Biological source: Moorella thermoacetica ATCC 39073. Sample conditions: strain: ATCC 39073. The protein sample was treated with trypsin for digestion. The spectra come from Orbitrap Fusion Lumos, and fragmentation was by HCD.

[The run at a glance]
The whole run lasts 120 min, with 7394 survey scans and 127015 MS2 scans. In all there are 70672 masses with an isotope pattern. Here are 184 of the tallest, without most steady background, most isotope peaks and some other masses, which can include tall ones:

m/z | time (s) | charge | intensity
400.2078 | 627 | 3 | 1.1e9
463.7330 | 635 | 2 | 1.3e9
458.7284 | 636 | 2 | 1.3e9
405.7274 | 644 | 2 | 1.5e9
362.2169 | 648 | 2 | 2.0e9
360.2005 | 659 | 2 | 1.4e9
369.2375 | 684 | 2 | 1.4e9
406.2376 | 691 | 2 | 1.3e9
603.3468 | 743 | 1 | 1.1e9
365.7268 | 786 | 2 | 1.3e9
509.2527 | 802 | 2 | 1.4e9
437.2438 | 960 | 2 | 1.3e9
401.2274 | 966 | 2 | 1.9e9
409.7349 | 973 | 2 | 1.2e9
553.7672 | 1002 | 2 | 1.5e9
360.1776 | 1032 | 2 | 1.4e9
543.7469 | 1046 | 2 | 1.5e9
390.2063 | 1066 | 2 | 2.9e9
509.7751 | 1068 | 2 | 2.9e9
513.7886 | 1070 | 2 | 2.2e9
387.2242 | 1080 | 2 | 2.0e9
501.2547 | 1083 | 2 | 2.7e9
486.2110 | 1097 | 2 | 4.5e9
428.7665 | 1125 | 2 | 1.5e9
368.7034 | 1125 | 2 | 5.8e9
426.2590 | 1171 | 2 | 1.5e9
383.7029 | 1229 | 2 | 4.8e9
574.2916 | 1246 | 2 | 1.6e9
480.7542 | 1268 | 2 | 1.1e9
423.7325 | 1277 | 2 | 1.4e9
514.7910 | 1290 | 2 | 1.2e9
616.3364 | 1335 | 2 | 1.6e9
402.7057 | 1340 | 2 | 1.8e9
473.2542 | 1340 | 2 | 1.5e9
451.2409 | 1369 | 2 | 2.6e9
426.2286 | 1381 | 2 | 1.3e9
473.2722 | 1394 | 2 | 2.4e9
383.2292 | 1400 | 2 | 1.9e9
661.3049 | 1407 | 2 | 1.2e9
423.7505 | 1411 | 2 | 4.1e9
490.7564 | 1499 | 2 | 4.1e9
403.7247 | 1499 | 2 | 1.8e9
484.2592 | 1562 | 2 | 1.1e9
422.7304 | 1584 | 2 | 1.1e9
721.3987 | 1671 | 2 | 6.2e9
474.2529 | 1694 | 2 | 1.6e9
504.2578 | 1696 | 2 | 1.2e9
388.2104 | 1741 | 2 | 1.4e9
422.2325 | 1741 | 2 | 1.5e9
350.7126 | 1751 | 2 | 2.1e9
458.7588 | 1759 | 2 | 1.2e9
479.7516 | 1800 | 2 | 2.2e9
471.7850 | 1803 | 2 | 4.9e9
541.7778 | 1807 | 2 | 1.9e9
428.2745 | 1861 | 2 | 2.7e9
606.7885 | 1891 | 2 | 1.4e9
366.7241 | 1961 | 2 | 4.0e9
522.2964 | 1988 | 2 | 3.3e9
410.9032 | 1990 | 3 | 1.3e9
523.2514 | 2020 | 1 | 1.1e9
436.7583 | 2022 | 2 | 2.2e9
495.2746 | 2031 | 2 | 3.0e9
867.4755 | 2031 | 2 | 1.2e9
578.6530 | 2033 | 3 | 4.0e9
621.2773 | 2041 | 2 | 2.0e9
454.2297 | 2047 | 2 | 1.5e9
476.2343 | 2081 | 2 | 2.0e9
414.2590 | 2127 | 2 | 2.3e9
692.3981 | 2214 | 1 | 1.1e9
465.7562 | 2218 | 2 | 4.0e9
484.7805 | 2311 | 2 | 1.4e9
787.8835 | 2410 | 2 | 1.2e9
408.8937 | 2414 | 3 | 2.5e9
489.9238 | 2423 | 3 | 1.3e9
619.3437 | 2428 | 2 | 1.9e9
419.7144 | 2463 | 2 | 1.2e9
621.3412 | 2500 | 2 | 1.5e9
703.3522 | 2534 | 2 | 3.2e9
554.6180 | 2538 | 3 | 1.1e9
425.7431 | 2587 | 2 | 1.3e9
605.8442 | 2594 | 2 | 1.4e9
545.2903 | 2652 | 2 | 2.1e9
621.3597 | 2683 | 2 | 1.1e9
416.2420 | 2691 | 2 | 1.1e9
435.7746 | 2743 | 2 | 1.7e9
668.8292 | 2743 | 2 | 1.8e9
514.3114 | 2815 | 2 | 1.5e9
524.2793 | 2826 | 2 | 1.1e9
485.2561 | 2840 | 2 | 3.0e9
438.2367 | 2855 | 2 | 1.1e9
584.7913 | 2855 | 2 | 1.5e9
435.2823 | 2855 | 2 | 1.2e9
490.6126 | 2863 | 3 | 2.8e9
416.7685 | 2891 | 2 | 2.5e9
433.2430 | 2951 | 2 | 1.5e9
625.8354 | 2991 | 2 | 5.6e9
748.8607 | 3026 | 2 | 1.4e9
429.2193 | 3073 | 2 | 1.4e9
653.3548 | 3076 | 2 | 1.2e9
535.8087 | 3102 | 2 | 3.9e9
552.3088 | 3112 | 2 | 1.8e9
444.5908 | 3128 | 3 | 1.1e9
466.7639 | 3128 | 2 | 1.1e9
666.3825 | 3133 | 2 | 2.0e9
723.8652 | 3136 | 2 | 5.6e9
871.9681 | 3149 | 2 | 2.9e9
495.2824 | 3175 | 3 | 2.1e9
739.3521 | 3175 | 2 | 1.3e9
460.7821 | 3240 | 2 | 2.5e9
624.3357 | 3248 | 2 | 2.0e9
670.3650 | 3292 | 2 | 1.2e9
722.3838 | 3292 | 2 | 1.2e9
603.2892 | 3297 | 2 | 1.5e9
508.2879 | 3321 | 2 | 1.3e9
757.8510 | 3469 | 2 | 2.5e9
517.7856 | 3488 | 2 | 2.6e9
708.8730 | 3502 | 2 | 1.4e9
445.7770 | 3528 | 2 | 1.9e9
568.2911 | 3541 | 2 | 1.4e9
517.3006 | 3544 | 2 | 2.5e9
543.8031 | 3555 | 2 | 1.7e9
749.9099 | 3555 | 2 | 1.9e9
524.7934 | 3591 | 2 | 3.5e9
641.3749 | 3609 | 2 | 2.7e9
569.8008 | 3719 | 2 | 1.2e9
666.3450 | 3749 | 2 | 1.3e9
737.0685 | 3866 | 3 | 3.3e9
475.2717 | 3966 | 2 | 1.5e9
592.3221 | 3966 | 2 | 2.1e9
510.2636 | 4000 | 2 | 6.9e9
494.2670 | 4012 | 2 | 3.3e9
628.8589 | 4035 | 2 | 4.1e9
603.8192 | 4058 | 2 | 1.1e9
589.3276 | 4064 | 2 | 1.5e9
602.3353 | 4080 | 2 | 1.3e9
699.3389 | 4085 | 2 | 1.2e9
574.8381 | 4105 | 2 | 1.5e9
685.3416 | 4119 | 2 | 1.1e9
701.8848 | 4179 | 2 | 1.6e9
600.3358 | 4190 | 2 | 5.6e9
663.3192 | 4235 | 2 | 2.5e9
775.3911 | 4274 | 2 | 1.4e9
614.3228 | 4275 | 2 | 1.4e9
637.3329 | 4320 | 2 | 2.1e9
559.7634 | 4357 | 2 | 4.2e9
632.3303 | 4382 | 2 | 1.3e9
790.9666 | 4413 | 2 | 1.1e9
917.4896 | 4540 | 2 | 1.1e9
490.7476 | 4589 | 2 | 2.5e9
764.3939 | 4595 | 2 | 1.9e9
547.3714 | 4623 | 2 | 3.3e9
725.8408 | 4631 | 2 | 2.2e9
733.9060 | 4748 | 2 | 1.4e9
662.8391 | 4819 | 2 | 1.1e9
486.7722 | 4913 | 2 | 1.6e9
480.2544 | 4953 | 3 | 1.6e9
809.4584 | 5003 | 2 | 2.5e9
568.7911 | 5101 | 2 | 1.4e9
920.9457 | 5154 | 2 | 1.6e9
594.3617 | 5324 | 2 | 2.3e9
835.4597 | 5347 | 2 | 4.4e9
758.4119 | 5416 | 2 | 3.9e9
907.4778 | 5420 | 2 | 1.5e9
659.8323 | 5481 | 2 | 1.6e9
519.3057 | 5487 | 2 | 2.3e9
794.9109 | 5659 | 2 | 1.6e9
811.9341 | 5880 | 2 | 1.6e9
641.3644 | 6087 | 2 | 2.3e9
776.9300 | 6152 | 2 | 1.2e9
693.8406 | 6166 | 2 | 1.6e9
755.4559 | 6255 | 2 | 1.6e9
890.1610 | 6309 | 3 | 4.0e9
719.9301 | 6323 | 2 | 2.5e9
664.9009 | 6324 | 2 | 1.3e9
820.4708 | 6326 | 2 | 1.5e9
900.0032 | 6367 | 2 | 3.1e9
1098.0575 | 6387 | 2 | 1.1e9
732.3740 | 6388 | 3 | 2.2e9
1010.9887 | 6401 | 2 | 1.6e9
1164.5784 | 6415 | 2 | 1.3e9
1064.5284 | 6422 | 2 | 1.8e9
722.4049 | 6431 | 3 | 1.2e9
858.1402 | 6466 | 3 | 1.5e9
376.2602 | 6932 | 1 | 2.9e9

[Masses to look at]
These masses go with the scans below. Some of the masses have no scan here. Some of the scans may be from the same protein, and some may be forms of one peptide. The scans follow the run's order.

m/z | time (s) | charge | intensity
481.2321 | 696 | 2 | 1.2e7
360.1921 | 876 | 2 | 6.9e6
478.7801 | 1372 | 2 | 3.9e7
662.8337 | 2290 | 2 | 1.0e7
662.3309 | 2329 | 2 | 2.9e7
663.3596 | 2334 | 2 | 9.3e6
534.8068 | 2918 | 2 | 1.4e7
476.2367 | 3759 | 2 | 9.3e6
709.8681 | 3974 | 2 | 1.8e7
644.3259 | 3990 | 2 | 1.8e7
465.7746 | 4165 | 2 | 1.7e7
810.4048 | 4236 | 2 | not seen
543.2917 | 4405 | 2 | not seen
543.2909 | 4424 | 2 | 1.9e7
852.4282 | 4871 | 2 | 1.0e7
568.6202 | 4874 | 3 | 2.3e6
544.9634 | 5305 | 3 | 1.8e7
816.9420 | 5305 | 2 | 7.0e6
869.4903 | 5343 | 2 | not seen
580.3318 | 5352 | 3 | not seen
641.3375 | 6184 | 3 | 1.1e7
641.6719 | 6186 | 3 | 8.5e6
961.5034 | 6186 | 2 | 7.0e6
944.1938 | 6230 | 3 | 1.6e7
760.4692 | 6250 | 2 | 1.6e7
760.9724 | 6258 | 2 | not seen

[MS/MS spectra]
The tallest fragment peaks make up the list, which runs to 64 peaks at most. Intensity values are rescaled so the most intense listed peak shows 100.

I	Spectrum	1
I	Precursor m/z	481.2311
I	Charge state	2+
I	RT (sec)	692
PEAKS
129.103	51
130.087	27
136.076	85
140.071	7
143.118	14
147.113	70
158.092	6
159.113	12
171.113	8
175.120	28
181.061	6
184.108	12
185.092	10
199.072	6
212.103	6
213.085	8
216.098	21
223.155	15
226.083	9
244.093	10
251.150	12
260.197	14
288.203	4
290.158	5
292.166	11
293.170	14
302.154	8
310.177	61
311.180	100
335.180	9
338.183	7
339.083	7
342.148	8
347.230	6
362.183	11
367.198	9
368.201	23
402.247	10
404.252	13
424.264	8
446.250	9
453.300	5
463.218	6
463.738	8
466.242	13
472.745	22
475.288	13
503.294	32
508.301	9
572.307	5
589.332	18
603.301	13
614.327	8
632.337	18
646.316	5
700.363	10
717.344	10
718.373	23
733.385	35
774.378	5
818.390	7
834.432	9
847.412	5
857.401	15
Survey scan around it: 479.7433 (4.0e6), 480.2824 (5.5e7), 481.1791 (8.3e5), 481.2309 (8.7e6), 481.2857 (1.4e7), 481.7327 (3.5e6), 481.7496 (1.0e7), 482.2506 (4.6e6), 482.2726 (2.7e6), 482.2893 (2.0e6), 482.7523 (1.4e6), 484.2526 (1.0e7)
Assignment: NEENAGSLK
ID confidence: highly likely
Runners-up: none close
Source protein: uroporphyrinogen-III C-methyltransferase (Moth_1248, Q2RJ27)
Peaks accounted for: 147.113 y1; 260.197 y2; 347.230 y3; 404.252 y4; 475.288 y5; 589.332 y6; 718.373 y7; 847.412 y8; 244.093 b2; 129.103 y1-H2O; 130.087 y1-NH3; 572.307 y6-NH3; 700.363 y7-H2O; 226.083 b2-H2O; 216.098 a2
Probable second peptide in the scan: QTTETNIR/2 at m/z 481.75, with 175.120 y1; 288.203 y2; 402.247 y3; 503.294 y4; 632.337 y5; 733.385 y6; 834.432 y7

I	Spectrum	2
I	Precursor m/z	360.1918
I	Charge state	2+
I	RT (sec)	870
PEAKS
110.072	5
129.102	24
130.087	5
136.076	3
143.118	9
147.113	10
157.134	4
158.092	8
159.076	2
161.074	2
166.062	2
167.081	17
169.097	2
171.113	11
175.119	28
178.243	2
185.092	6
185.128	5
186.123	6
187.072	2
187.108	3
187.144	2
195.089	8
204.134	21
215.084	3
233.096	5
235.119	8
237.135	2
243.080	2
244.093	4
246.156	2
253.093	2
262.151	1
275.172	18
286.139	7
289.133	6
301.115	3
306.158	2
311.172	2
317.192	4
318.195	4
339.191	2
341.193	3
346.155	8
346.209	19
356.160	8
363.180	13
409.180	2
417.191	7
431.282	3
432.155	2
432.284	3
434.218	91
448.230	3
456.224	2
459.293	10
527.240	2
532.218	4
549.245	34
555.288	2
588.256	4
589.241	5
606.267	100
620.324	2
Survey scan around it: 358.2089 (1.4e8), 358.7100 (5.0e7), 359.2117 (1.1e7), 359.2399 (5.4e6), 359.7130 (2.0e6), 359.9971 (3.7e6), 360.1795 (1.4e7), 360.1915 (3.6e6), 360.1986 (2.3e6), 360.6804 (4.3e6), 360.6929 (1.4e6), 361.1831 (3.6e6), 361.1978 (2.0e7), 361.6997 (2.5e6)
Assignment: EMLAAGK
ID confidence: almost certain
Runners-up: none close
Source protein: uroporphyrinogen-III C-methyltransferase (Moth_1248, Q2RJ27)
Peaks accounted for: 147.113 y1; 204.134 y2; 275.172 y3; 346.209 y4; 459.293 y5; 129.102 y1-H2O; 130.087 y1-NH3; 186.123 y2-H2O; 187.108 y2-NH3; 243.080 b2-H2O; 356.160 b3-H2O; 233.096 a2
Probable second peptide in the scan: LGDAGMR/2 at m/z 360.18, with 171.113 b2; 175.119 y1; 286.139 b3; 306.158 y2; 363.180 y3; 434.218 y4; 549.245 y5; 606.267 y6

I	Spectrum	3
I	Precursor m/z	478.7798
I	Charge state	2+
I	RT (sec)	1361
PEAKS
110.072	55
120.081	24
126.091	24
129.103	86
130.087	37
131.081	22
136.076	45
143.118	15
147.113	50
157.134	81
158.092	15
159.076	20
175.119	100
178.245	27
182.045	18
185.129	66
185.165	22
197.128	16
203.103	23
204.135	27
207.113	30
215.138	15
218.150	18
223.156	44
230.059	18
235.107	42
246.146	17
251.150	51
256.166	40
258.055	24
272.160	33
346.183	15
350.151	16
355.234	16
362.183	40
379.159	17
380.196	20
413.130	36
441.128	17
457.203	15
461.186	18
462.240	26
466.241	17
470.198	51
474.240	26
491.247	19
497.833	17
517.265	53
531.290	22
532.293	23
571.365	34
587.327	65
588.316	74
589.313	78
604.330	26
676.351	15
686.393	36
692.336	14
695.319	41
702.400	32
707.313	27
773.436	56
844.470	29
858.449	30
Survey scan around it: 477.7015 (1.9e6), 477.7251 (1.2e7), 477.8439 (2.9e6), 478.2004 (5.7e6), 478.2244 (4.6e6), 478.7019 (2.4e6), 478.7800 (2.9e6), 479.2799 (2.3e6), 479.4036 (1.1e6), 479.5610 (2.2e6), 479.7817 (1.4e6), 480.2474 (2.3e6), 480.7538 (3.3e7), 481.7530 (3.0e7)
Assignment: IAAIGPATSR
ID confidence: almost certain
Runners-up: none close
Source protein: uroporphyrinogen-III C-methyltransferase (Moth_1248, Q2RJ27)
Peaks accounted for: 175.119 y1; 531.290 y5; 588.316 y6; 185.129 b2; 256.166 b3; 158.092 y1-NH3; 157.134 a2

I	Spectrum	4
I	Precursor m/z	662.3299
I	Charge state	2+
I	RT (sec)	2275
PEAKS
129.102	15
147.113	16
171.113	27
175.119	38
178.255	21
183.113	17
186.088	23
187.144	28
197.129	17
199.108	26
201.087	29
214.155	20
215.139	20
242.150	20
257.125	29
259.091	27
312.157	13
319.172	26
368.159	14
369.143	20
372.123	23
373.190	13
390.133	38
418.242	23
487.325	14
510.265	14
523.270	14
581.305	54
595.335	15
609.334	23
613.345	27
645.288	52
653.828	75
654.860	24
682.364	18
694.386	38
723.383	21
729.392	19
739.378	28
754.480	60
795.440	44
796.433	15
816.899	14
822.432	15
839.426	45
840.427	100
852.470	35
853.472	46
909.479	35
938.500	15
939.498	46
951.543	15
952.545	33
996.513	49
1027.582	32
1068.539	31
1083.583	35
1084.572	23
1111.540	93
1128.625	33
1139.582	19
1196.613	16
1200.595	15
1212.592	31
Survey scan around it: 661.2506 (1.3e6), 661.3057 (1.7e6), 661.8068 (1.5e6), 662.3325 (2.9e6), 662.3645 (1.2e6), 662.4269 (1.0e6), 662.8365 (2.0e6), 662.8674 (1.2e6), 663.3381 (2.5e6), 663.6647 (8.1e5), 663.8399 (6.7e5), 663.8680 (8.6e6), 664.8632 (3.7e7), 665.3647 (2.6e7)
Assignment: QGAEVTEVTAYR
ID confidence: almost certain
Runners-up: none close
Source protein: uroporphyrinogen-III C-methyltransferase (Moth_1248, Q2RJ27)
Peaks accounted for: 175.119 y1; 510.265 y4; 609.334 y5; 839.426 y7; 938.500 y8; 186.088 b2; 257.125 b3; 368.159 b4-H2O; 369.143 b4-NH3; 653.828 parent-NH3^2+

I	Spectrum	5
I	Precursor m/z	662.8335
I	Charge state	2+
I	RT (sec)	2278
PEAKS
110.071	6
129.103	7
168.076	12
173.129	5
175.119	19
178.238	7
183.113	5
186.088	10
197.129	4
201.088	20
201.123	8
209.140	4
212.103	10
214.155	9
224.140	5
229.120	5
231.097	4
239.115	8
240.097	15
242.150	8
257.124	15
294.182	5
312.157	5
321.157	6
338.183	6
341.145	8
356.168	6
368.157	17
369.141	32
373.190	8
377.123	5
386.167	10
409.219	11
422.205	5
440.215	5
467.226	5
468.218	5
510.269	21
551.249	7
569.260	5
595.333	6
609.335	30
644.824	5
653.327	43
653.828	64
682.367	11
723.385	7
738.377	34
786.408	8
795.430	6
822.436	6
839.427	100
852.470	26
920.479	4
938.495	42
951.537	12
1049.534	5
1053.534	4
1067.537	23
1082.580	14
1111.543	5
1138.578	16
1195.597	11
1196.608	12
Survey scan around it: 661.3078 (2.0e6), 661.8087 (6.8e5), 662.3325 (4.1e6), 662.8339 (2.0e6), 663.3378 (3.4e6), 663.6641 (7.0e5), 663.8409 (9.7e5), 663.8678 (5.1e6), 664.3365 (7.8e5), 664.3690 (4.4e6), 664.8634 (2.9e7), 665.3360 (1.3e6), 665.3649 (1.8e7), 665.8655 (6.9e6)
Assignment: QGAEVTEVTAYR at M+1
ID confidence: almost certain
Runners-up: none close
Source protein: uroporphyrinogen-III C-methyltransferase (Moth_1248, Q2RJ27)
Peaks accounted for: 175.119 y1; 338.183 y2; 409.219 y3; 510.269 y4; 609.335 y5; 738.377 y6; 839.427 y7; 938.495 y8; 1067.537 y9; 1138.578 y10; 1195.597 y11; 186.088 b2; 257.124 b3; 386.167 b4; 321.157 y2-NH3; 920.479 y8-H2O; 1049.534 y9-H2O; 168.076 b2-H2O; 239.115 b3-H2O; 240.097 b3-NH3; 368.157 b4-H2O; 369.141 b4-NH3; 467.226 b5-H2O; 569.260 b6-NH3; 653.327 parent-H2O^2+; 173.129 int VT-CO; 183.113 int VT-H2O; 201.088 int AE; 201.123 int VT; 229.120 int EV; 231.097 int TE; 653.828 parent-H2O^2+ iso1; 1196.608 y11 iso1

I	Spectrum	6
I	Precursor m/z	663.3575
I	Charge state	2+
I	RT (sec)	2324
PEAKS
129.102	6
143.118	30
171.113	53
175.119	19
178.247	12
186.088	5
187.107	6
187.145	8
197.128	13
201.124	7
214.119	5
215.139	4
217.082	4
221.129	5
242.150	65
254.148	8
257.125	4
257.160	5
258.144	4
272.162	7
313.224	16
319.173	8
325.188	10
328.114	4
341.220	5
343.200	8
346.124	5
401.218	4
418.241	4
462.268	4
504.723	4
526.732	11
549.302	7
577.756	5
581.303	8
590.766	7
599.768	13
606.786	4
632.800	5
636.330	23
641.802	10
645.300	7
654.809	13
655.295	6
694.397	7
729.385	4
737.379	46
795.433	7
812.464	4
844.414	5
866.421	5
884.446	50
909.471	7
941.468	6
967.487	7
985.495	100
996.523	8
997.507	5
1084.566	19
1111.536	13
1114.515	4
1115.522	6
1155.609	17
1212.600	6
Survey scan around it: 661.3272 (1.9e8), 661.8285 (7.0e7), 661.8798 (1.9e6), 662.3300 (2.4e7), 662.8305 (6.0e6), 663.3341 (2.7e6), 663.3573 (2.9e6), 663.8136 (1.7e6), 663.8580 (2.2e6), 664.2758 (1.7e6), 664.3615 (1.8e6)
Assignment: VAAVTFTSSSTVR
ID confidence: almost certain
Runners-up: none close
Source protein: uroporphyrinogen-III C-methyltransferase (Moth_1248, Q2RJ27)
Peaks accounted for: 175.119 y1; 462.268 y4; 549.302 y5; 636.330 y6; 737.379 y7; 884.446 y8; 985.495 y9; 1084.566 y10; 1155.609 y11; 171.113 b2; 242.150 b3; 341.220 b4; 257.160 y2-NH3; 967.487 y9-H2O; 143.118 a2; 313.224 a4; 201.124 int VT; 254.148 int AVT-H2O; 272.162 int AVT; 343.200 int AAVT
Probable second peptide in the scan: AGGAVPTAYDQIDKAPEER/3 at m/z 663.33, with 186.088 b3; 257.125 b4; 729.385 y6; 844.414 y7

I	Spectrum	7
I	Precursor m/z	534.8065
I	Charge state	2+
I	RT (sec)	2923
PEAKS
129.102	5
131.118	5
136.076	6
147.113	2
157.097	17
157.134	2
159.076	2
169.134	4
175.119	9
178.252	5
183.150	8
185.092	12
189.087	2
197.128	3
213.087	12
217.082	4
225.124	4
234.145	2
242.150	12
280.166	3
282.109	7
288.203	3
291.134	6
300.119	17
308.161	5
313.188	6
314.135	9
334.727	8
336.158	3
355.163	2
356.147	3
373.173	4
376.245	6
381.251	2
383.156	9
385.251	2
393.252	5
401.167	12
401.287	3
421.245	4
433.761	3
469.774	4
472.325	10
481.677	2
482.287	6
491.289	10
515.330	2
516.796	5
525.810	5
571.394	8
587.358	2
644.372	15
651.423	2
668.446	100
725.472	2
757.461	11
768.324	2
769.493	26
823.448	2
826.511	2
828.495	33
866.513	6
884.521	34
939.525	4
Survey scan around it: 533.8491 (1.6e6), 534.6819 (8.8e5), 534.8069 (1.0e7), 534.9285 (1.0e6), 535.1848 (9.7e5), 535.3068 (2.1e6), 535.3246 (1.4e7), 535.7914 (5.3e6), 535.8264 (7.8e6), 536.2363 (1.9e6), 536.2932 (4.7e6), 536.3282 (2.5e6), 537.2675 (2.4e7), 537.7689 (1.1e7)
Assignment: SPDTPVALIR
ID confidence: almost certain
Runners-up: none close
Source protein: uroporphyrinogen-III C-methyltransferase (Moth_1248, Q2RJ27)
Peaks accounted for: 175.119 y1; 288.203 y2; 401.287 y3; 472.325 y4; 571.394 y5; 668.446 y6; 334.727 y6^2+; 769.493 y7; 385.251 y7^2+; 884.521 y8; 491.289 y9^2+; 185.092 b2; 300.119 b3; 401.167 b4; 651.423 y6-NH3; 376.245 y7-H2O^2+; 866.513 y8-H2O; 433.761 y8-H2O^2+; 482.287 y9-H2O^2+; 282.109 b3-H2O; 383.156 b4-H2O; 157.097 a2; 373.173 a4; 169.134 int PV-CO; 189.087 int DT-CO; 197.128 int PV; 213.087 int PD; 217.082 int DT; 314.135 int PDT; 381.251 int PVAL
Probable second peptide in the scan: LQALGAEVIR/2 at m/z 535.32, with 242.150 b2; 313.188 b3; 644.372 y6; 757.461 y7; 828.495 y8

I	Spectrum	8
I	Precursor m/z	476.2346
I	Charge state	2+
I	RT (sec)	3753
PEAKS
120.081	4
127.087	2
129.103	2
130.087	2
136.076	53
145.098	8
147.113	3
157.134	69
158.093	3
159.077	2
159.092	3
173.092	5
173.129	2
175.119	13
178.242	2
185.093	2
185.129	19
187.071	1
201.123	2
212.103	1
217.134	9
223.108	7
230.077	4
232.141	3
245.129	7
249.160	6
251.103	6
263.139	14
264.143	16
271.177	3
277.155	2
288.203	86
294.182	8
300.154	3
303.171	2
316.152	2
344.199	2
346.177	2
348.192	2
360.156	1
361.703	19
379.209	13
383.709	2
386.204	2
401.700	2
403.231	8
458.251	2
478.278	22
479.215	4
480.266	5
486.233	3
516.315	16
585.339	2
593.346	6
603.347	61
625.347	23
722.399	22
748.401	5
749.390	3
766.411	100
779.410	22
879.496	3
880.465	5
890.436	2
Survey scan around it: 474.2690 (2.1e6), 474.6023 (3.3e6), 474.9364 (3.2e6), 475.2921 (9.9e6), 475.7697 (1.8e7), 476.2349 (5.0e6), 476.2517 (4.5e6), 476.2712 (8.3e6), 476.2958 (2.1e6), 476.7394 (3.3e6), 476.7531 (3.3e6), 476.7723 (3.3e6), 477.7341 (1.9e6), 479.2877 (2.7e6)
Assignment: GGDPFVFGR
ID confidence: highly likely
Runners-up: none close
Source protein: uroporphyrinogen-III C-methyltransferase (Moth_1248, Q2RJ27)
Peaks accounted for: 175.119 y1; 232.141 y2; 379.209 y3; 478.278 y4; 625.347 y5; 722.399 y6; 361.703 y6^2+; 230.077 b3; 158.093 y1-NH3; 120.081 F immonium
Probable second peptide in the scan: ALYSLDIR/2 at m/z 475.77, with 185.129 b2; 288.203 y2; 348.192 b3; 403.231 y3; 516.315 y4; 603.347 y5; 766.411 y6; 879.496 y7

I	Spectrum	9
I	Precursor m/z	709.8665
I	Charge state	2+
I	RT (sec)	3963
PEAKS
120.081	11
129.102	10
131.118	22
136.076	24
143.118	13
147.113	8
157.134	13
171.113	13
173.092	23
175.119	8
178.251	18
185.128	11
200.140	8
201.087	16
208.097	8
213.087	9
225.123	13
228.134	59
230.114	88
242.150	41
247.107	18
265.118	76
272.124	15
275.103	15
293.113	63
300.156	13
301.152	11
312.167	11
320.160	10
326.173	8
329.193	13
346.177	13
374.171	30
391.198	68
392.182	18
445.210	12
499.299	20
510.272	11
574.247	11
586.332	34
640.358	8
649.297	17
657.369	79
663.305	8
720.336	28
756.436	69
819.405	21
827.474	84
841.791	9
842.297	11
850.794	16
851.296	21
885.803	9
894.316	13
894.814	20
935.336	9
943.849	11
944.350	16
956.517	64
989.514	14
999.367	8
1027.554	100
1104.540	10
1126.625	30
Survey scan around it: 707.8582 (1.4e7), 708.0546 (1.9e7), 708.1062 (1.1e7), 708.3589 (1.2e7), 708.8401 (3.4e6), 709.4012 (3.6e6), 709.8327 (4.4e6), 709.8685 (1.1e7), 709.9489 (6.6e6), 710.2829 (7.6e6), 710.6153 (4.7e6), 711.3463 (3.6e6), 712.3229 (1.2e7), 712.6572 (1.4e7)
Assignment: EYVAEAVASGLGPR
ID confidence: almost certain
Runners-up: none close
Source protein: uroporphyrinogen-III C-methyltransferase (Moth_1248, Q2RJ27)
Peaks accounted for: 175.119 y1; 329.193 y3; 499.299 y5; 586.332 y6; 657.369 y7; 756.436 y8; 827.474 y9; 956.517 y10; 1027.554 y11; 1126.625 y12; 293.113 b2; 392.182 b3; 663.305 b6; 312.167 y3-NH3; 275.103 b2-H2O; 374.171 b3-H2O; 445.210 b4-H2O; 574.247 b5-H2O; 265.118 a2; 143.118 int VA-CO; 171.113 int VA; 173.092 int AE-CO; 201.087 int AE; 228.134 int GLG; 242.150 int AVA; 272.124 int AEA; 300.156 int VAE; 136.076 Y immonium

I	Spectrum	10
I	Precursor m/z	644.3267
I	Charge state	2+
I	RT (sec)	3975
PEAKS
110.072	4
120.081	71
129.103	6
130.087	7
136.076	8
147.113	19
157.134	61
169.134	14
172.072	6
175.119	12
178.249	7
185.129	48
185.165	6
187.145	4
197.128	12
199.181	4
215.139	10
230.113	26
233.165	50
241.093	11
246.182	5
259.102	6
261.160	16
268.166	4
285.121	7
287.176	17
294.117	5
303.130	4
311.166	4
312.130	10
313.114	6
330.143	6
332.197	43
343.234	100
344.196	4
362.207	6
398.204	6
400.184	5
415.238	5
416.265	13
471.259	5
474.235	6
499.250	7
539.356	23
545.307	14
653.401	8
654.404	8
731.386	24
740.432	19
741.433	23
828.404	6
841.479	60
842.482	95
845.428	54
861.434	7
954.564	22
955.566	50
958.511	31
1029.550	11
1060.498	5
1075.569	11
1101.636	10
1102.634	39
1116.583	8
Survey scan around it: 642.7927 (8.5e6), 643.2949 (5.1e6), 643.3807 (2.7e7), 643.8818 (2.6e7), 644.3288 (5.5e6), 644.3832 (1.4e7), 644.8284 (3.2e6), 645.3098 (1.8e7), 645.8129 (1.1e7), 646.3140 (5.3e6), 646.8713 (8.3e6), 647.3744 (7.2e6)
Assignment: GNSAINWEGLAR
ID confidence: almost certain
Runners-up: none close
Source protein: uroporphyrinogen-III C-methyltransferase (Moth_1248, Q2RJ27)
Peaks accounted for: 175.119 y1; 416.265 y4; 545.307 y5; 731.386 y6; 845.428 y7; 958.511 y8; 1029.550 y9; 1116.583 y10; 172.072 b2; 259.102 b3; 330.143 b4; 828.404 y7-NH3; 241.093 b3-H2O; 312.130 b4-H2O; 313.114 b4-NH3
Probable second peptide in the scan: ALFITSNPVPVK/2 at m/z 643.38, with 147.113 y1; 185.129 b2; 246.182 y2; 332.197 b3; 343.234 y3; 539.356 y5; 653.401 y6; 740.432 y7; 841.479 y8; 954.564 y9; 1101.636 y10

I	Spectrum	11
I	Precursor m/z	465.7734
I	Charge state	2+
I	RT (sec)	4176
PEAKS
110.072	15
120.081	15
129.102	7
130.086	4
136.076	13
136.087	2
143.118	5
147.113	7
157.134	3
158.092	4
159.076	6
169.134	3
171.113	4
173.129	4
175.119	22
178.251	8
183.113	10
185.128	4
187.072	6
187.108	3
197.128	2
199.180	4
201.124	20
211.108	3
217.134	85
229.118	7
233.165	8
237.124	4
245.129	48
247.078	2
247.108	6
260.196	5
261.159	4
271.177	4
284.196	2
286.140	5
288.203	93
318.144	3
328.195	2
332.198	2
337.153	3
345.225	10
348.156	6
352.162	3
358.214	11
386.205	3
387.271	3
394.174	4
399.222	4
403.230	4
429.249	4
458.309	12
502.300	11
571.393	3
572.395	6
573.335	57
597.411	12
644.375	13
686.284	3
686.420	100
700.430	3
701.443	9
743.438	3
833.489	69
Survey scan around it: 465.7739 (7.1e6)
Assignment: PFLAVDLR
ID confidence: almost certain
Runners-up: none close
Source protein: uroporphyrinogen-III C-methyltransferase (Moth_1248, Q2RJ27)
Peaks accounted for: 175.119 y1; 288.203 y2; 403.230 y3; 502.300 y4; 573.335 y5; 686.420 y6; 833.489 y7; 245.129 b2; 358.214 b3; 429.249 b4; 158.092 y1-NH3; 271.177 y2-NH3; 386.205 y3-NH3; 217.134 a2; 143.118 int AV-CO; 157.134 int LA-CO; 171.113 int AV; 185.128 int LA; 201.124 int DL-CO; 229.118 int DL; 233.165 int FL-CO; 261.159 int FL; 284.196 int LAV; 286.140 int AVD; 332.198 int FLA; 399.222 int LAVD; 120.081 F immonium

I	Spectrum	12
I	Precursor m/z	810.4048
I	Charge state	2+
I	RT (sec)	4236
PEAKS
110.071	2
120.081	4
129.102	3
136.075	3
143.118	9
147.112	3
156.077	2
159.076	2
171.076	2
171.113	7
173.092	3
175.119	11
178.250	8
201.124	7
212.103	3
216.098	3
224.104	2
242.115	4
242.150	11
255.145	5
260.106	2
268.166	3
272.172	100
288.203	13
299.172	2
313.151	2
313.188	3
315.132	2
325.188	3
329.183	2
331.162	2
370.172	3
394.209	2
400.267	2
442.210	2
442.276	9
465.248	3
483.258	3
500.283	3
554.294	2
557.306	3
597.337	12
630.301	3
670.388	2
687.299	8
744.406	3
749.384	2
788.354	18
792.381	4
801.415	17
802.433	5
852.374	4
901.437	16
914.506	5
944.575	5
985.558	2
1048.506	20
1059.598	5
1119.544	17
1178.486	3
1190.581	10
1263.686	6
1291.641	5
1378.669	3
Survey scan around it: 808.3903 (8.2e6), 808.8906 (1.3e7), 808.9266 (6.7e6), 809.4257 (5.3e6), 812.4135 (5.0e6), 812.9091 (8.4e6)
Assignment: GLASTAAFITGNEDPR
ID confidence: almost certain
Runners-up: none close
Source protein: uroporphyrinogen-III C-methyltransferase (Moth_1248, Q2RJ27)
Peaks accounted for: 175.119 y1; 272.172 y2; 788.354 y7; 901.437 y8; 1048.506 y9; 1119.544 y10; 1190.581 y11; 1291.641 y12; 1378.669 y13; 171.113 b2; 242.150 b3; 329.183 b4; 255.145 y2-NH3; 370.172 y3-NH3; 483.258 b6-H2O; 554.294 b7-H2O; 143.118 a2; 159.076 int AS; 173.092 int TA; 331.162 int ASTA; 120.081 F immonium

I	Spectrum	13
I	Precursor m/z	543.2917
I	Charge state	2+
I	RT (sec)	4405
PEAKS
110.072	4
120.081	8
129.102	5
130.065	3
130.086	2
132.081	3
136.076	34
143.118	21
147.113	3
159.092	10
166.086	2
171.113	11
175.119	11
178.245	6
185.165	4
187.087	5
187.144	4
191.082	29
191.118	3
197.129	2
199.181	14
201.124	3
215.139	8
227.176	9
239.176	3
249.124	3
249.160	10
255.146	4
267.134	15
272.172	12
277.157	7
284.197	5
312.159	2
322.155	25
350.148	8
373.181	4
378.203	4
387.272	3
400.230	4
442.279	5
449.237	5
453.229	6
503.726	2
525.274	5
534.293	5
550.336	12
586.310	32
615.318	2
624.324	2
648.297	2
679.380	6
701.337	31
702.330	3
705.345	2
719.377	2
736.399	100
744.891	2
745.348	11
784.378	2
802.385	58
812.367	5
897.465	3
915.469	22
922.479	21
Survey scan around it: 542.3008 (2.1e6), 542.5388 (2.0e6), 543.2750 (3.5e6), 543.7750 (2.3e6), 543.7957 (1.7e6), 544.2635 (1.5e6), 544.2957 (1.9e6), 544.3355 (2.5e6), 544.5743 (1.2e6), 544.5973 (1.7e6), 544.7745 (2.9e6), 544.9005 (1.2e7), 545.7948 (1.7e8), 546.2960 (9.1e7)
Assignment: GLLTDWQPR
ID confidence: almost certain
Runners-up: none close
Source protein: uroporphyrinogen-III C-methyltransferase (Moth_1248, Q2RJ27)
Peaks accounted for: 175.119 y1; 272.172 y2; 400.230 y3; 586.310 y4; 701.337 y5; 802.385 y6; 915.469 y7; 171.113 b2; 284.197 b3; 255.146 y2-NH3; 784.378 y6-H2O; 897.465 y7-H2O; 449.237 y7-H2O^2+; 143.118 a2; 159.092 W immonium
Probable second peptide in the scan: YWGEYVLR/2 at m/z 543.27, with 350.148 b2; 387.272 y3; 550.336 y4; 679.380 y5; 736.399 y6; 922.479 y7

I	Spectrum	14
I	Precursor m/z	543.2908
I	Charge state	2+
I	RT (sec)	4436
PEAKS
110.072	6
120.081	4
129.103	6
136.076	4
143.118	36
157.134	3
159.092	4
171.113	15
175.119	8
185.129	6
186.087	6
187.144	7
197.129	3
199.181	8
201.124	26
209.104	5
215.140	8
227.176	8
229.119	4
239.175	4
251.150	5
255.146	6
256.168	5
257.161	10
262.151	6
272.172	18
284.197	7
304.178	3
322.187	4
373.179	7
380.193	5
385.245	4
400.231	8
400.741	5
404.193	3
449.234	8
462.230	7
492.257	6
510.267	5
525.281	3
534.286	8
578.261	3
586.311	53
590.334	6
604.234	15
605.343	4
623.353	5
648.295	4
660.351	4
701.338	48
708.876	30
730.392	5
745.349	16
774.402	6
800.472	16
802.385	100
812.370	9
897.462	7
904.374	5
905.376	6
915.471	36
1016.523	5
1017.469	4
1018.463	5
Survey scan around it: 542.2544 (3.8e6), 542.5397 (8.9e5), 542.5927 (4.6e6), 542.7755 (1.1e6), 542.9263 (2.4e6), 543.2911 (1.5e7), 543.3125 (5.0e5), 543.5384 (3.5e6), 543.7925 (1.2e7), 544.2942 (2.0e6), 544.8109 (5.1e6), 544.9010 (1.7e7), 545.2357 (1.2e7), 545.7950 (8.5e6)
The same precursor as scan 13. Recurring here: that scan's b3, y1, y2, y3, y4, y5, y6 and y7.
Assignment: GLLTDWQPR
ID confidence: almost certain
Runners-up: none close
Source protein: uroporphyrinogen-III C-methyltransferase (Moth_1248, Q2RJ27)
Peaks accounted for: 175.119 y1; 272.172 y2; 400.231 y3; 586.311 y4; 701.338 y5; 802.385 y6; 915.471 y7; 171.113 b2; 284.197 b3; 385.245 b4; 255.146 y2-NH3; 897.462 y7-H2O; 449.234 y7-H2O^2+; 143.118 a2; 534.286 parent-H2O^2+; 187.144 int LT-CO; 197.129 int LT-H2O; 199.181 int LL-CO; 215.140 int LT; 227.176 int LL; 159.092 W immonium

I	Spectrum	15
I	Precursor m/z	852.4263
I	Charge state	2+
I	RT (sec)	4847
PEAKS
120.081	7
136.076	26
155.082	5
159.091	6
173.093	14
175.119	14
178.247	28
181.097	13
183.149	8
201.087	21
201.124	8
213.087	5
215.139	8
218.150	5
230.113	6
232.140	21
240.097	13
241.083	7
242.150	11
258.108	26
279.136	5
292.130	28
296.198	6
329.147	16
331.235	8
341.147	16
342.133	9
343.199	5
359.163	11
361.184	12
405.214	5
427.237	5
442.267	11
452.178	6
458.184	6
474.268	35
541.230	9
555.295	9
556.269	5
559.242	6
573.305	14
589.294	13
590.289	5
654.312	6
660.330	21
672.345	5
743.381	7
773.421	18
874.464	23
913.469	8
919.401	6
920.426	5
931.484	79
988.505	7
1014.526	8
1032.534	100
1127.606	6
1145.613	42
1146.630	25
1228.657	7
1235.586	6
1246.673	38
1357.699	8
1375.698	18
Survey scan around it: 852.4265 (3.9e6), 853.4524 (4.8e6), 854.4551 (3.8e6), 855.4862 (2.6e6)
Assignment: AEQETLTGTLADIEGR
ID confidence: almost certain
Runners-up: none close
Source protein: uroporphyrinogen-III C-methyltransferase (Moth_1248, Q2RJ27)
Peaks accounted for: 175.119 y1; 232.140 y2; 361.184 y3; 474.268 y4; 589.294 y5; 660.330 y6; 773.421 y7; 874.464 y8; 931.484 y9; 1032.534 y10; 1145.613 y11; 573.305 y11^2+; 1246.673 y12; 1375.698 y13; 201.087 b2; 329.147 b3; 458.184 b4; 559.242 b5; 913.469 y9-H2O; 1014.526 y10-H2O; 1127.606 y11-H2O; 1228.657 y12-H2O; 1357.699 y13-H2O; 743.381 y14-H2O^2+; 541.230 b5-H2O; 654.312 b6-H2O; 173.093 a2; 215.139 int TL; 230.113 int EQ-CO; 240.097 int EQ-H2O; 258.108 int EQ; 343.199 int GTLA

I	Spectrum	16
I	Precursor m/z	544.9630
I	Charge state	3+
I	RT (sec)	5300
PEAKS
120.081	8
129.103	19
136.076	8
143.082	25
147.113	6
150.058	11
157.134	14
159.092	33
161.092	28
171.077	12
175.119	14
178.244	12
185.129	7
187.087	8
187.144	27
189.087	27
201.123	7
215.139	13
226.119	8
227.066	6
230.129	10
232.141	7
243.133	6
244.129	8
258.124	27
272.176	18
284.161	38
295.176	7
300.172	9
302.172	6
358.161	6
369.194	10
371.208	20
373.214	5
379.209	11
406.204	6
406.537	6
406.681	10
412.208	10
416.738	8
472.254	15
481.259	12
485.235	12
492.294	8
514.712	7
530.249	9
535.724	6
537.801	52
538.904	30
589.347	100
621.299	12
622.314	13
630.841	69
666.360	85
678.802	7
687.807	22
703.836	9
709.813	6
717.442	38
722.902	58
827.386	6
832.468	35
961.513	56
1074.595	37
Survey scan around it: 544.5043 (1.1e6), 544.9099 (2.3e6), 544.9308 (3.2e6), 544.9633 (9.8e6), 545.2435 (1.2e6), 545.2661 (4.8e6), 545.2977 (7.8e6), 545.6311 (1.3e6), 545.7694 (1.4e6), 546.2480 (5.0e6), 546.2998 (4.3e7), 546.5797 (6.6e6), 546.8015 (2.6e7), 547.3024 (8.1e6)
Assignment: STLAWLEDKPLFGR
ID confidence: almost certain
Runners-up: none close
Source protein: uroporphyrinogen-III C-methyltransferase (Moth_1248, Q2RJ27)
Peaks accounted for: 175.119 y1; 232.141 y2; 379.209 y3; 492.294 y4; 589.347 y5; 295.176 y5^2+; 717.442 y6; 832.468 y7; 416.738 y7^2+; 961.513 y8; 481.259 y8^2+; 1074.595 y9; 537.801 y9^2+; 630.841 y10^2+; 666.360 y11^2+; 722.902 y12^2+; 189.087 b2; 302.172 b3; 472.254 y8-H2O^2+; 171.077 b2-H2O; 284.161 b3-H2O; 161.092 a2; 157.134 int LA-CO; 185.129 int LA; 187.144 int TL-CO; 215.139 int TL; 230.129 int AW-CO; 243.133 int LE; 244.129 int DK; 258.124 int AW; 272.176 int WL-CO; 300.172 int WL; 358.161 int LED; 371.208 int LAW; 120.081 F immonium; 159.092 W immonium

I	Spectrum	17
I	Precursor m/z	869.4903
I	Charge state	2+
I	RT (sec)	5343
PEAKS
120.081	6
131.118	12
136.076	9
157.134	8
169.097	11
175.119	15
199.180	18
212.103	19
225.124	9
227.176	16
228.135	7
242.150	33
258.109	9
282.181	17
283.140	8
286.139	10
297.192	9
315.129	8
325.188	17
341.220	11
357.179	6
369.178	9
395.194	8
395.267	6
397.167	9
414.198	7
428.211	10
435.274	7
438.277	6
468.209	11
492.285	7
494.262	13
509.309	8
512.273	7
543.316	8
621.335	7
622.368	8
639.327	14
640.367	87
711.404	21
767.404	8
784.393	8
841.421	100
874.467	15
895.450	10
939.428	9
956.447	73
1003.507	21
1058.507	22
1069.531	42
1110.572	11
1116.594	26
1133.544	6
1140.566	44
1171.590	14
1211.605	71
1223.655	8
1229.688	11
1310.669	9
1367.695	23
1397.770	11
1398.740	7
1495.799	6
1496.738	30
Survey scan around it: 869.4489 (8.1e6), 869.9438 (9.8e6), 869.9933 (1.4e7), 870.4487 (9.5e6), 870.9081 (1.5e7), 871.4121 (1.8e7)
Assignment: LLNPALLEYAPPEAVK
ID confidence: almost certain
Runners-up: none close
Source protein: uroporphyrinogen-III C-methyltransferase (Moth_1248, Q2RJ27)
Peaks accounted for: 543.316 y5; 640.367 y6; 711.404 y7; 874.467 y8; 1003.507 y9; 1116.594 y10; 1229.688 y11; 1397.770 y13; 227.176 b2; 341.220 b3; 509.309 b5; 492.285 b5-NH3; 199.180 a2; 282.181 int PAL; 283.140 int NPA; 325.188 int LNP; 395.194 int APPE; 395.267 int PALL; 494.262 int PPEAV; 136.076 Y immonium
Probable second peptide in the scan: IQEGVAALNGYGEIFR/2 at m/z 868.96, with 175.119 y1; 242.150 b2; 428.211 b4; 435.274 y3; 621.335 y5; 841.421 y7

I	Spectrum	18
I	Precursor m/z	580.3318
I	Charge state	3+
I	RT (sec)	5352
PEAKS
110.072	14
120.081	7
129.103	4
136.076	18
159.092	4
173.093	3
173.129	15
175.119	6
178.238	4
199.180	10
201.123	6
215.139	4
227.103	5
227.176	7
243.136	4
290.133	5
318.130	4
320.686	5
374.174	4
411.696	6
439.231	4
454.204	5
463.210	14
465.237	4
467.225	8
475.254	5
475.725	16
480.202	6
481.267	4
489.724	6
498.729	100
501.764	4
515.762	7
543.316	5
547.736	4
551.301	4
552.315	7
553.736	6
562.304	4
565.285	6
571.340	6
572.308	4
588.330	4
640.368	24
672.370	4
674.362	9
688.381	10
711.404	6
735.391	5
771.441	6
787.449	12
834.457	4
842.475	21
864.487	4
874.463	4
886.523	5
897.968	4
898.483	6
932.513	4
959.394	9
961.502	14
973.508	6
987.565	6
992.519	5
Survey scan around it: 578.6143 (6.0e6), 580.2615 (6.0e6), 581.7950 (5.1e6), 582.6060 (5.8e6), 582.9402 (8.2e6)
Assignment: LLNPALLEYAPPEAVK at M+1
ID confidence: more likely than not
Runners-up: none close
Source protein: uroporphyrinogen-III C-methyltransferase (Moth_1248, Q2RJ27), if the peptide is right
Peaks accounted for: 543.316 y5; 640.368 y6; 320.686 y6^2+; 711.404 y7; 874.463 y8; 227.176 b2; 129.103 y1-H2O; 199.180 a2; 136.076 Y immonium

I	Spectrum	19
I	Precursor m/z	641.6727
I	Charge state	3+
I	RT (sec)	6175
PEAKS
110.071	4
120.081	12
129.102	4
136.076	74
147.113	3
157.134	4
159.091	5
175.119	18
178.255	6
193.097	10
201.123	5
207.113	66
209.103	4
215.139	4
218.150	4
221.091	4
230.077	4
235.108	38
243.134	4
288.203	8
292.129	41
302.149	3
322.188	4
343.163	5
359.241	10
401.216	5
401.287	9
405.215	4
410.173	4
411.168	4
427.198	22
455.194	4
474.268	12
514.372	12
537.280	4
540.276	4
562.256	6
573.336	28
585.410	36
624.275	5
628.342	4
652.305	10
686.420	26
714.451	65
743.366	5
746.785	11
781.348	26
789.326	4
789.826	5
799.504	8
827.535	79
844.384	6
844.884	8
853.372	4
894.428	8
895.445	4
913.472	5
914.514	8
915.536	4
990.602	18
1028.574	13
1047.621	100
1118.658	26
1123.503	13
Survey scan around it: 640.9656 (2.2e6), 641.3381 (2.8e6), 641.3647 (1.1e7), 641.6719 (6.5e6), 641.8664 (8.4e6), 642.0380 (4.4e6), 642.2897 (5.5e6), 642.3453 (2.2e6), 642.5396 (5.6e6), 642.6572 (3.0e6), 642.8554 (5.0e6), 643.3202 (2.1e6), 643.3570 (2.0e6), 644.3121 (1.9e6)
Assignment: HALSQDEINDLLVDLAR at M+1
ID confidence: almost certain
Runners-up: none close
Source protein: uroporphyrinogen-III C-methyltransferase (Moth_1248, Q2RJ27)
Peaks accounted for: 175.119 y1; 359.241 y3; 474.268 y4; 573.336 y5; 686.420 y6; 799.504 y7; 1028.574 y9; 209.103 b2; 322.188 b3; 537.280 b5; 652.305 b6; 781.348 b7; 894.428 b8; 1123.503 b10; 562.256 b10^2+; 343.163 int IND; 110.071 H immonium

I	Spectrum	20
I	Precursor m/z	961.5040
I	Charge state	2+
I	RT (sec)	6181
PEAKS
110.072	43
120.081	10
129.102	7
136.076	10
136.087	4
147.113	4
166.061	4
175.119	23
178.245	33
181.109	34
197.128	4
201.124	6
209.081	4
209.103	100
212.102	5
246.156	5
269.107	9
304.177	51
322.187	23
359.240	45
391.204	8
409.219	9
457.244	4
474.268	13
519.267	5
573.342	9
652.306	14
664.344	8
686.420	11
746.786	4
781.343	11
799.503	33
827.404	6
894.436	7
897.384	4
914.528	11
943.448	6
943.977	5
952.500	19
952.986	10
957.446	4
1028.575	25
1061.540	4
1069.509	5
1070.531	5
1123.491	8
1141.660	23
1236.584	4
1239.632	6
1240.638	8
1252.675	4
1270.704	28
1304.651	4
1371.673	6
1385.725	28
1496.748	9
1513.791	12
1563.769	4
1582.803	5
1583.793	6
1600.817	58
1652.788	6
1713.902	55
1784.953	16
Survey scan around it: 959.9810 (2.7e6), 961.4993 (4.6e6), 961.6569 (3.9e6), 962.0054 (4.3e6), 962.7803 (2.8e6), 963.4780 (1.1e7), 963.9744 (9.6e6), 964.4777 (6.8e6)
Assignment: HALSQDEINDLLVDLAR
ID confidence: almost certain
Runners-up: none close
Source protein: uroporphyrinogen-III C-methyltransferase (Moth_1248, Q2RJ27)
Peaks accounted for: 175.119 y1; 246.156 y2; 359.240 y3; 474.268 y4; 573.342 y5; 686.420 y6; 799.503 y7; 914.528 y8; 1028.575 y9; 1141.660 y10; 1270.704 y11; 1385.725 y12; 1513.791 y13; 1600.817 y14; 1713.902 y15; 1784.953 y16; 209.103 b2; 322.187 b3; 409.219 b4; 652.306 b6; 781.343 b7; 894.436 b8; 1123.491 b10; 1236.584 b11; 1563.769 b14; 457.244 y4-NH3; 1496.748 y13-NH3; 1582.803 y14-H2O; 1583.793 y14-NH3; 304.177 b3-H2O; 519.267 b5-H2O; 181.109 a2; 952.500 parent-H2O^2+; 952.986 parent-NH3^2+; 201.124 int LS; 110.072 H immonium

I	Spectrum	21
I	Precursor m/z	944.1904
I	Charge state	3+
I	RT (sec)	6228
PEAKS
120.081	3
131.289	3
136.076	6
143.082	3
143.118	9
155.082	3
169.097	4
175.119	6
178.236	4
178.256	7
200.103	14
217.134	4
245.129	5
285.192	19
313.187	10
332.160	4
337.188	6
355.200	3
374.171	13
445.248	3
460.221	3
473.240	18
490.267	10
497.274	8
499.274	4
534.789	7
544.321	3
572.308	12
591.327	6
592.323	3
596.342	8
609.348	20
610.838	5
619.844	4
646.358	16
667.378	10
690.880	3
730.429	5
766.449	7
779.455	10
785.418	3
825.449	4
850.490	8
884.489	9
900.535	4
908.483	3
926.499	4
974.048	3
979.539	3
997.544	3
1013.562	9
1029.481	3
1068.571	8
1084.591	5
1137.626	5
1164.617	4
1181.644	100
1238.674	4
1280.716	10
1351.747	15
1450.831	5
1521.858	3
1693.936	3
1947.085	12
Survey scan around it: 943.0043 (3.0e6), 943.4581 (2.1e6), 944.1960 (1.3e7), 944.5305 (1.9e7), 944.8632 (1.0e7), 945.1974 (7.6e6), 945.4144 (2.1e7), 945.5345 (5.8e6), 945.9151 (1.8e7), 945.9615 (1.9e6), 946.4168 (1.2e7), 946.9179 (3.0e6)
Assignment: AAGIPFEVVPGVTAAVAVPAYAGIPVTHR
ID confidence: almost certain
Runners-up: none close
Source protein: uroporphyrinogen-III C-methyltransferase (Moth_1248, Q2RJ27)
Peaks accounted for: 175.119 y1; 609.348 y5; 779.455 y7; 850.490 y8; 1013.562 y9; 1084.591 y10; 1181.644 y11; 591.327 y11^2+; 1280.716 y12; 1351.747 y13; 1450.831 y14; 1521.858 y15; 1693.936 y17; 1947.085 y20; 974.048 y20^2+; 143.082 b2; 200.103 b3; 313.187 b4; 785.418 b8; 884.489 b9; 1137.626 b12; 1238.674 b13; 592.323 y5-NH3; 1164.617 y11-NH3; 667.378 y13-H2O^2+; 285.192 a4; 155.082 int PG; 169.097 int PA; 217.134 int PF-CO; 245.129 int PF; 332.160 int PAY; 355.200 int PGVT; 374.171 int PFE; 460.221 int PAYAG; 473.240 int PFEV; 497.274 int PGVTAA; 572.308 int PFEVV; 120.081 F immonium; 136.076 Y immonium

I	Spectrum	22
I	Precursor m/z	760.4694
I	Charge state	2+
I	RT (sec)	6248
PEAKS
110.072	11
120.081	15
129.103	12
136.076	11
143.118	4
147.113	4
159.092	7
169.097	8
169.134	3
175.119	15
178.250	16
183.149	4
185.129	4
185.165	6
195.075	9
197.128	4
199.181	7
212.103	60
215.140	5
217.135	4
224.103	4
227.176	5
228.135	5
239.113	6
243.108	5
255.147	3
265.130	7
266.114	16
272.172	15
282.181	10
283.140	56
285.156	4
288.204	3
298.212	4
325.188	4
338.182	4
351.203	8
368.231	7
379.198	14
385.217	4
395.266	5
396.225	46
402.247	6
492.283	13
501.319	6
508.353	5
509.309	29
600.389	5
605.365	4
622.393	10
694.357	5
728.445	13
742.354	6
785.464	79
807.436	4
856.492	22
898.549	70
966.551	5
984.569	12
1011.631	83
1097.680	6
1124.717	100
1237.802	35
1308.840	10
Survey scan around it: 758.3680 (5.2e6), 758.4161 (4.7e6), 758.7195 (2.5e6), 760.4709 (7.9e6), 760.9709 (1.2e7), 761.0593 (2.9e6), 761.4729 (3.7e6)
Assignment: NPAIIIIGQVVNLR
ID confidence: almost certain
Runners-up: none close
Source protein: uroporphyrinogen-III C-methyltransferase (Moth_1248, Q2RJ27)
Peaks accounted for: 175.119 y1; 288.204 y2; 402.247 y3; 501.319 y4; 600.389 y5; 728.445 y6; 785.464 y7; 898.549 y8; 1011.631 y9; 1124.717 y10; 1237.802 y11; 1308.840 y12; 212.103 b2; 283.140 b3; 396.225 b4; 509.309 b5; 622.393 b6; 385.217 y3-NH3; 195.075 b2-NH3; 265.130 b3-H2O; 266.114 b3-NH3; 379.198 b4-NH3; 492.283 b5-NH3; 605.365 b6-NH3; 255.147 a3; 368.231 a4; 169.097 int PA; 185.129 int AI; 199.181 int II-CO; 227.176 int II; 228.135 int QV; 282.181 int PAI; 285.156 int GQV; 298.212 int AII; 395.266 int PAII; 508.353 int PAIII

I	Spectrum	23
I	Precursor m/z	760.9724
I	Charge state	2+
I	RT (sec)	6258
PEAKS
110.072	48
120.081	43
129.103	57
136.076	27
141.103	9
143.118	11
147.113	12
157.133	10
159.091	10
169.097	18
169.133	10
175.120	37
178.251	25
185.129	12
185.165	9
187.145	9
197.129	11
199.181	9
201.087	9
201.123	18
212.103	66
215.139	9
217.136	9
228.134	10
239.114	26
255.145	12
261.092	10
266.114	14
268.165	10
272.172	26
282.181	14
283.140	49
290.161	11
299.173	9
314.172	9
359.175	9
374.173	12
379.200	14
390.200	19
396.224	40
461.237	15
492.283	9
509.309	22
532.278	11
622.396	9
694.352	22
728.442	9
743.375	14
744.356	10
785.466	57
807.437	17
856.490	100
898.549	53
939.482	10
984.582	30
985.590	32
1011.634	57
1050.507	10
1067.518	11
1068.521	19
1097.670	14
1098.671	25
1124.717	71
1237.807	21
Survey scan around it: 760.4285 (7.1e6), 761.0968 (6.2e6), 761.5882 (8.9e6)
Assignment: NPAIIIIGQVVNLR at M+1
ID confidence: almost certain
Runners-up: none close
Source protein: uroporphyrinogen-III C-methyltransferase (Moth_1248, Q2RJ27)
Peaks accounted for: 175.120 y1; 728.442 y6; 785.466 y7; 898.549 y8; 1011.634 y9; 1124.717 y10; 1237.807 y11; 212.103 b2; 283.140 b3; 396.224 b4; 509.309 b5; 622.396 b6; 266.114 b3-NH3; 379.200 b4-NH3; 492.283 b5-NH3; 255.145 a3; 282.181 int PAI; 299.173 int IGQ

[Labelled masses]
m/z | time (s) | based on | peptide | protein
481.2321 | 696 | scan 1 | NEENAGSLK | uroporphyrinogen-III C-methyltransferase (Q2RJ27)
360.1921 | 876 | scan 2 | EMLAAGK | uroporphyrinogen-III C-methyltransferase (Q2RJ27)
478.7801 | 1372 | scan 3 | IAAIGPATSR | uroporphyrinogen-III C-methyltransferase (Q2RJ27)
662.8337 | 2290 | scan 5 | QGAEVTEVTAYR at M+1 | uroporphyrinogen-III C-methyltransferase (Q2RJ27)
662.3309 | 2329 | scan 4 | QGAEVTEVTAYR | uroporphyrinogen-III C-methyltransferase (Q2RJ27)
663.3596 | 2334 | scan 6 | VAAVTFTSSSTVR | uroporphyrinogen-III C-methyltransferase (Q2RJ27)
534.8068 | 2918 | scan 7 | SPDTPVALIR | uroporphyrinogen-III C-methyltransferase (Q2RJ27)
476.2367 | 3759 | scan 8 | GGDPFVFGR | uroporphyrinogen-III C-methyltransferase (Q2RJ27)
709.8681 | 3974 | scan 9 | EYVAEAVASGLGPR | uroporphyrinogen-III C-methyltransferase (Q2RJ27)
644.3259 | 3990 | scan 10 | GNSAINWEGLAR | uroporphyrinogen-III C-methyltransferase (Q2RJ27)
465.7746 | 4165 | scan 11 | PFLAVDLR | uroporphyrinogen-III C-methyltransferase (Q2RJ27)
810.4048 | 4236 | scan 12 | GLASTAAFITGNEDPR | uroporphyrinogen-III C-methyltransferase (Q2RJ27)
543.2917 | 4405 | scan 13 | GLLTDWQPR | uroporphyrinogen-III C-methyltransferase (Q2RJ27)
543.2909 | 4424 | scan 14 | GLLTDWQPR | uroporphyrinogen-III C-methyltransferase (Q2RJ27)
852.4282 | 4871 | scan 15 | AEQETLTGTLADIEGR | uroporphyrinogen-III C-methyltransferase (Q2RJ27)
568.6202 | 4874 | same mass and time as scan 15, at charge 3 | AEQETLTGTLADIEGR | uroporphyrinogen-III C-methyltransferase (Q2RJ27)
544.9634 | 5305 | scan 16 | STLAWLEDKPLFGR | uroporphyrinogen-III C-methyltransferase (Q2RJ27)
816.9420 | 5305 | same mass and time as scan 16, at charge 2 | STLAWLEDKPLFGR | uroporphyrinogen-III C-methyltransferase (Q2RJ27)
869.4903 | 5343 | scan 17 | LLNPALLEYAPPEAVK | uroporphyrinogen-III C-methyltransferase (Q2RJ27)
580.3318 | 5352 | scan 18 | LLNPALLEYAPPEAVK at M+1 (uncertain) | uroporphyrinogen-III C-methyltransferase (Q2RJ27), if the peptide is right
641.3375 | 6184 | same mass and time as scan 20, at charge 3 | HALSQDEINDLLVDLAR | uroporphyrinogen-III C-methyltransferase (Q2RJ27)
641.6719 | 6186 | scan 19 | HALSQDEINDLLVDLAR at M+1 | uroporphyrinogen-III C-methyltransferase (Q2RJ27)
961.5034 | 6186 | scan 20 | HALSQDEINDLLVDLAR | uroporphyrinogen-III C-methyltransferase (Q2RJ27)
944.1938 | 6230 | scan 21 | AAGIPFEVVPGVTAAVAVPAYAGIPVTHR | uroporphyrinogen-III C-methyltransferase (Q2RJ27)
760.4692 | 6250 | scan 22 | NPAIIIIGQVVNLR | uroporphyrinogen-III C-methyltransferase (Q2RJ27)
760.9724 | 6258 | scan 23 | NPAIIIIGQVVNLR at M+1 | uroporphyrinogen-III C-methyltransferase (Q2RJ27)

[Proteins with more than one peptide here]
- Scans 1, 2, 3, 4, 5, 6, 7, 8, 9, 10, 11, 12, 13, 14, 15, 16, 17, 19, 20, 21, 22 and 23: 18 peptides of uroporphyrinogen-III C-methyltransferase (Moth_1248, Q2RJ27). These scans cover residues 40-55, 65-81, 91-99, 109-153, 155-166, 193-202, 207-222, 230-257, 342-351, 357-379, 395-402, 404-415 and 419-447 of its 520 residues. Scan 18 may belong here too.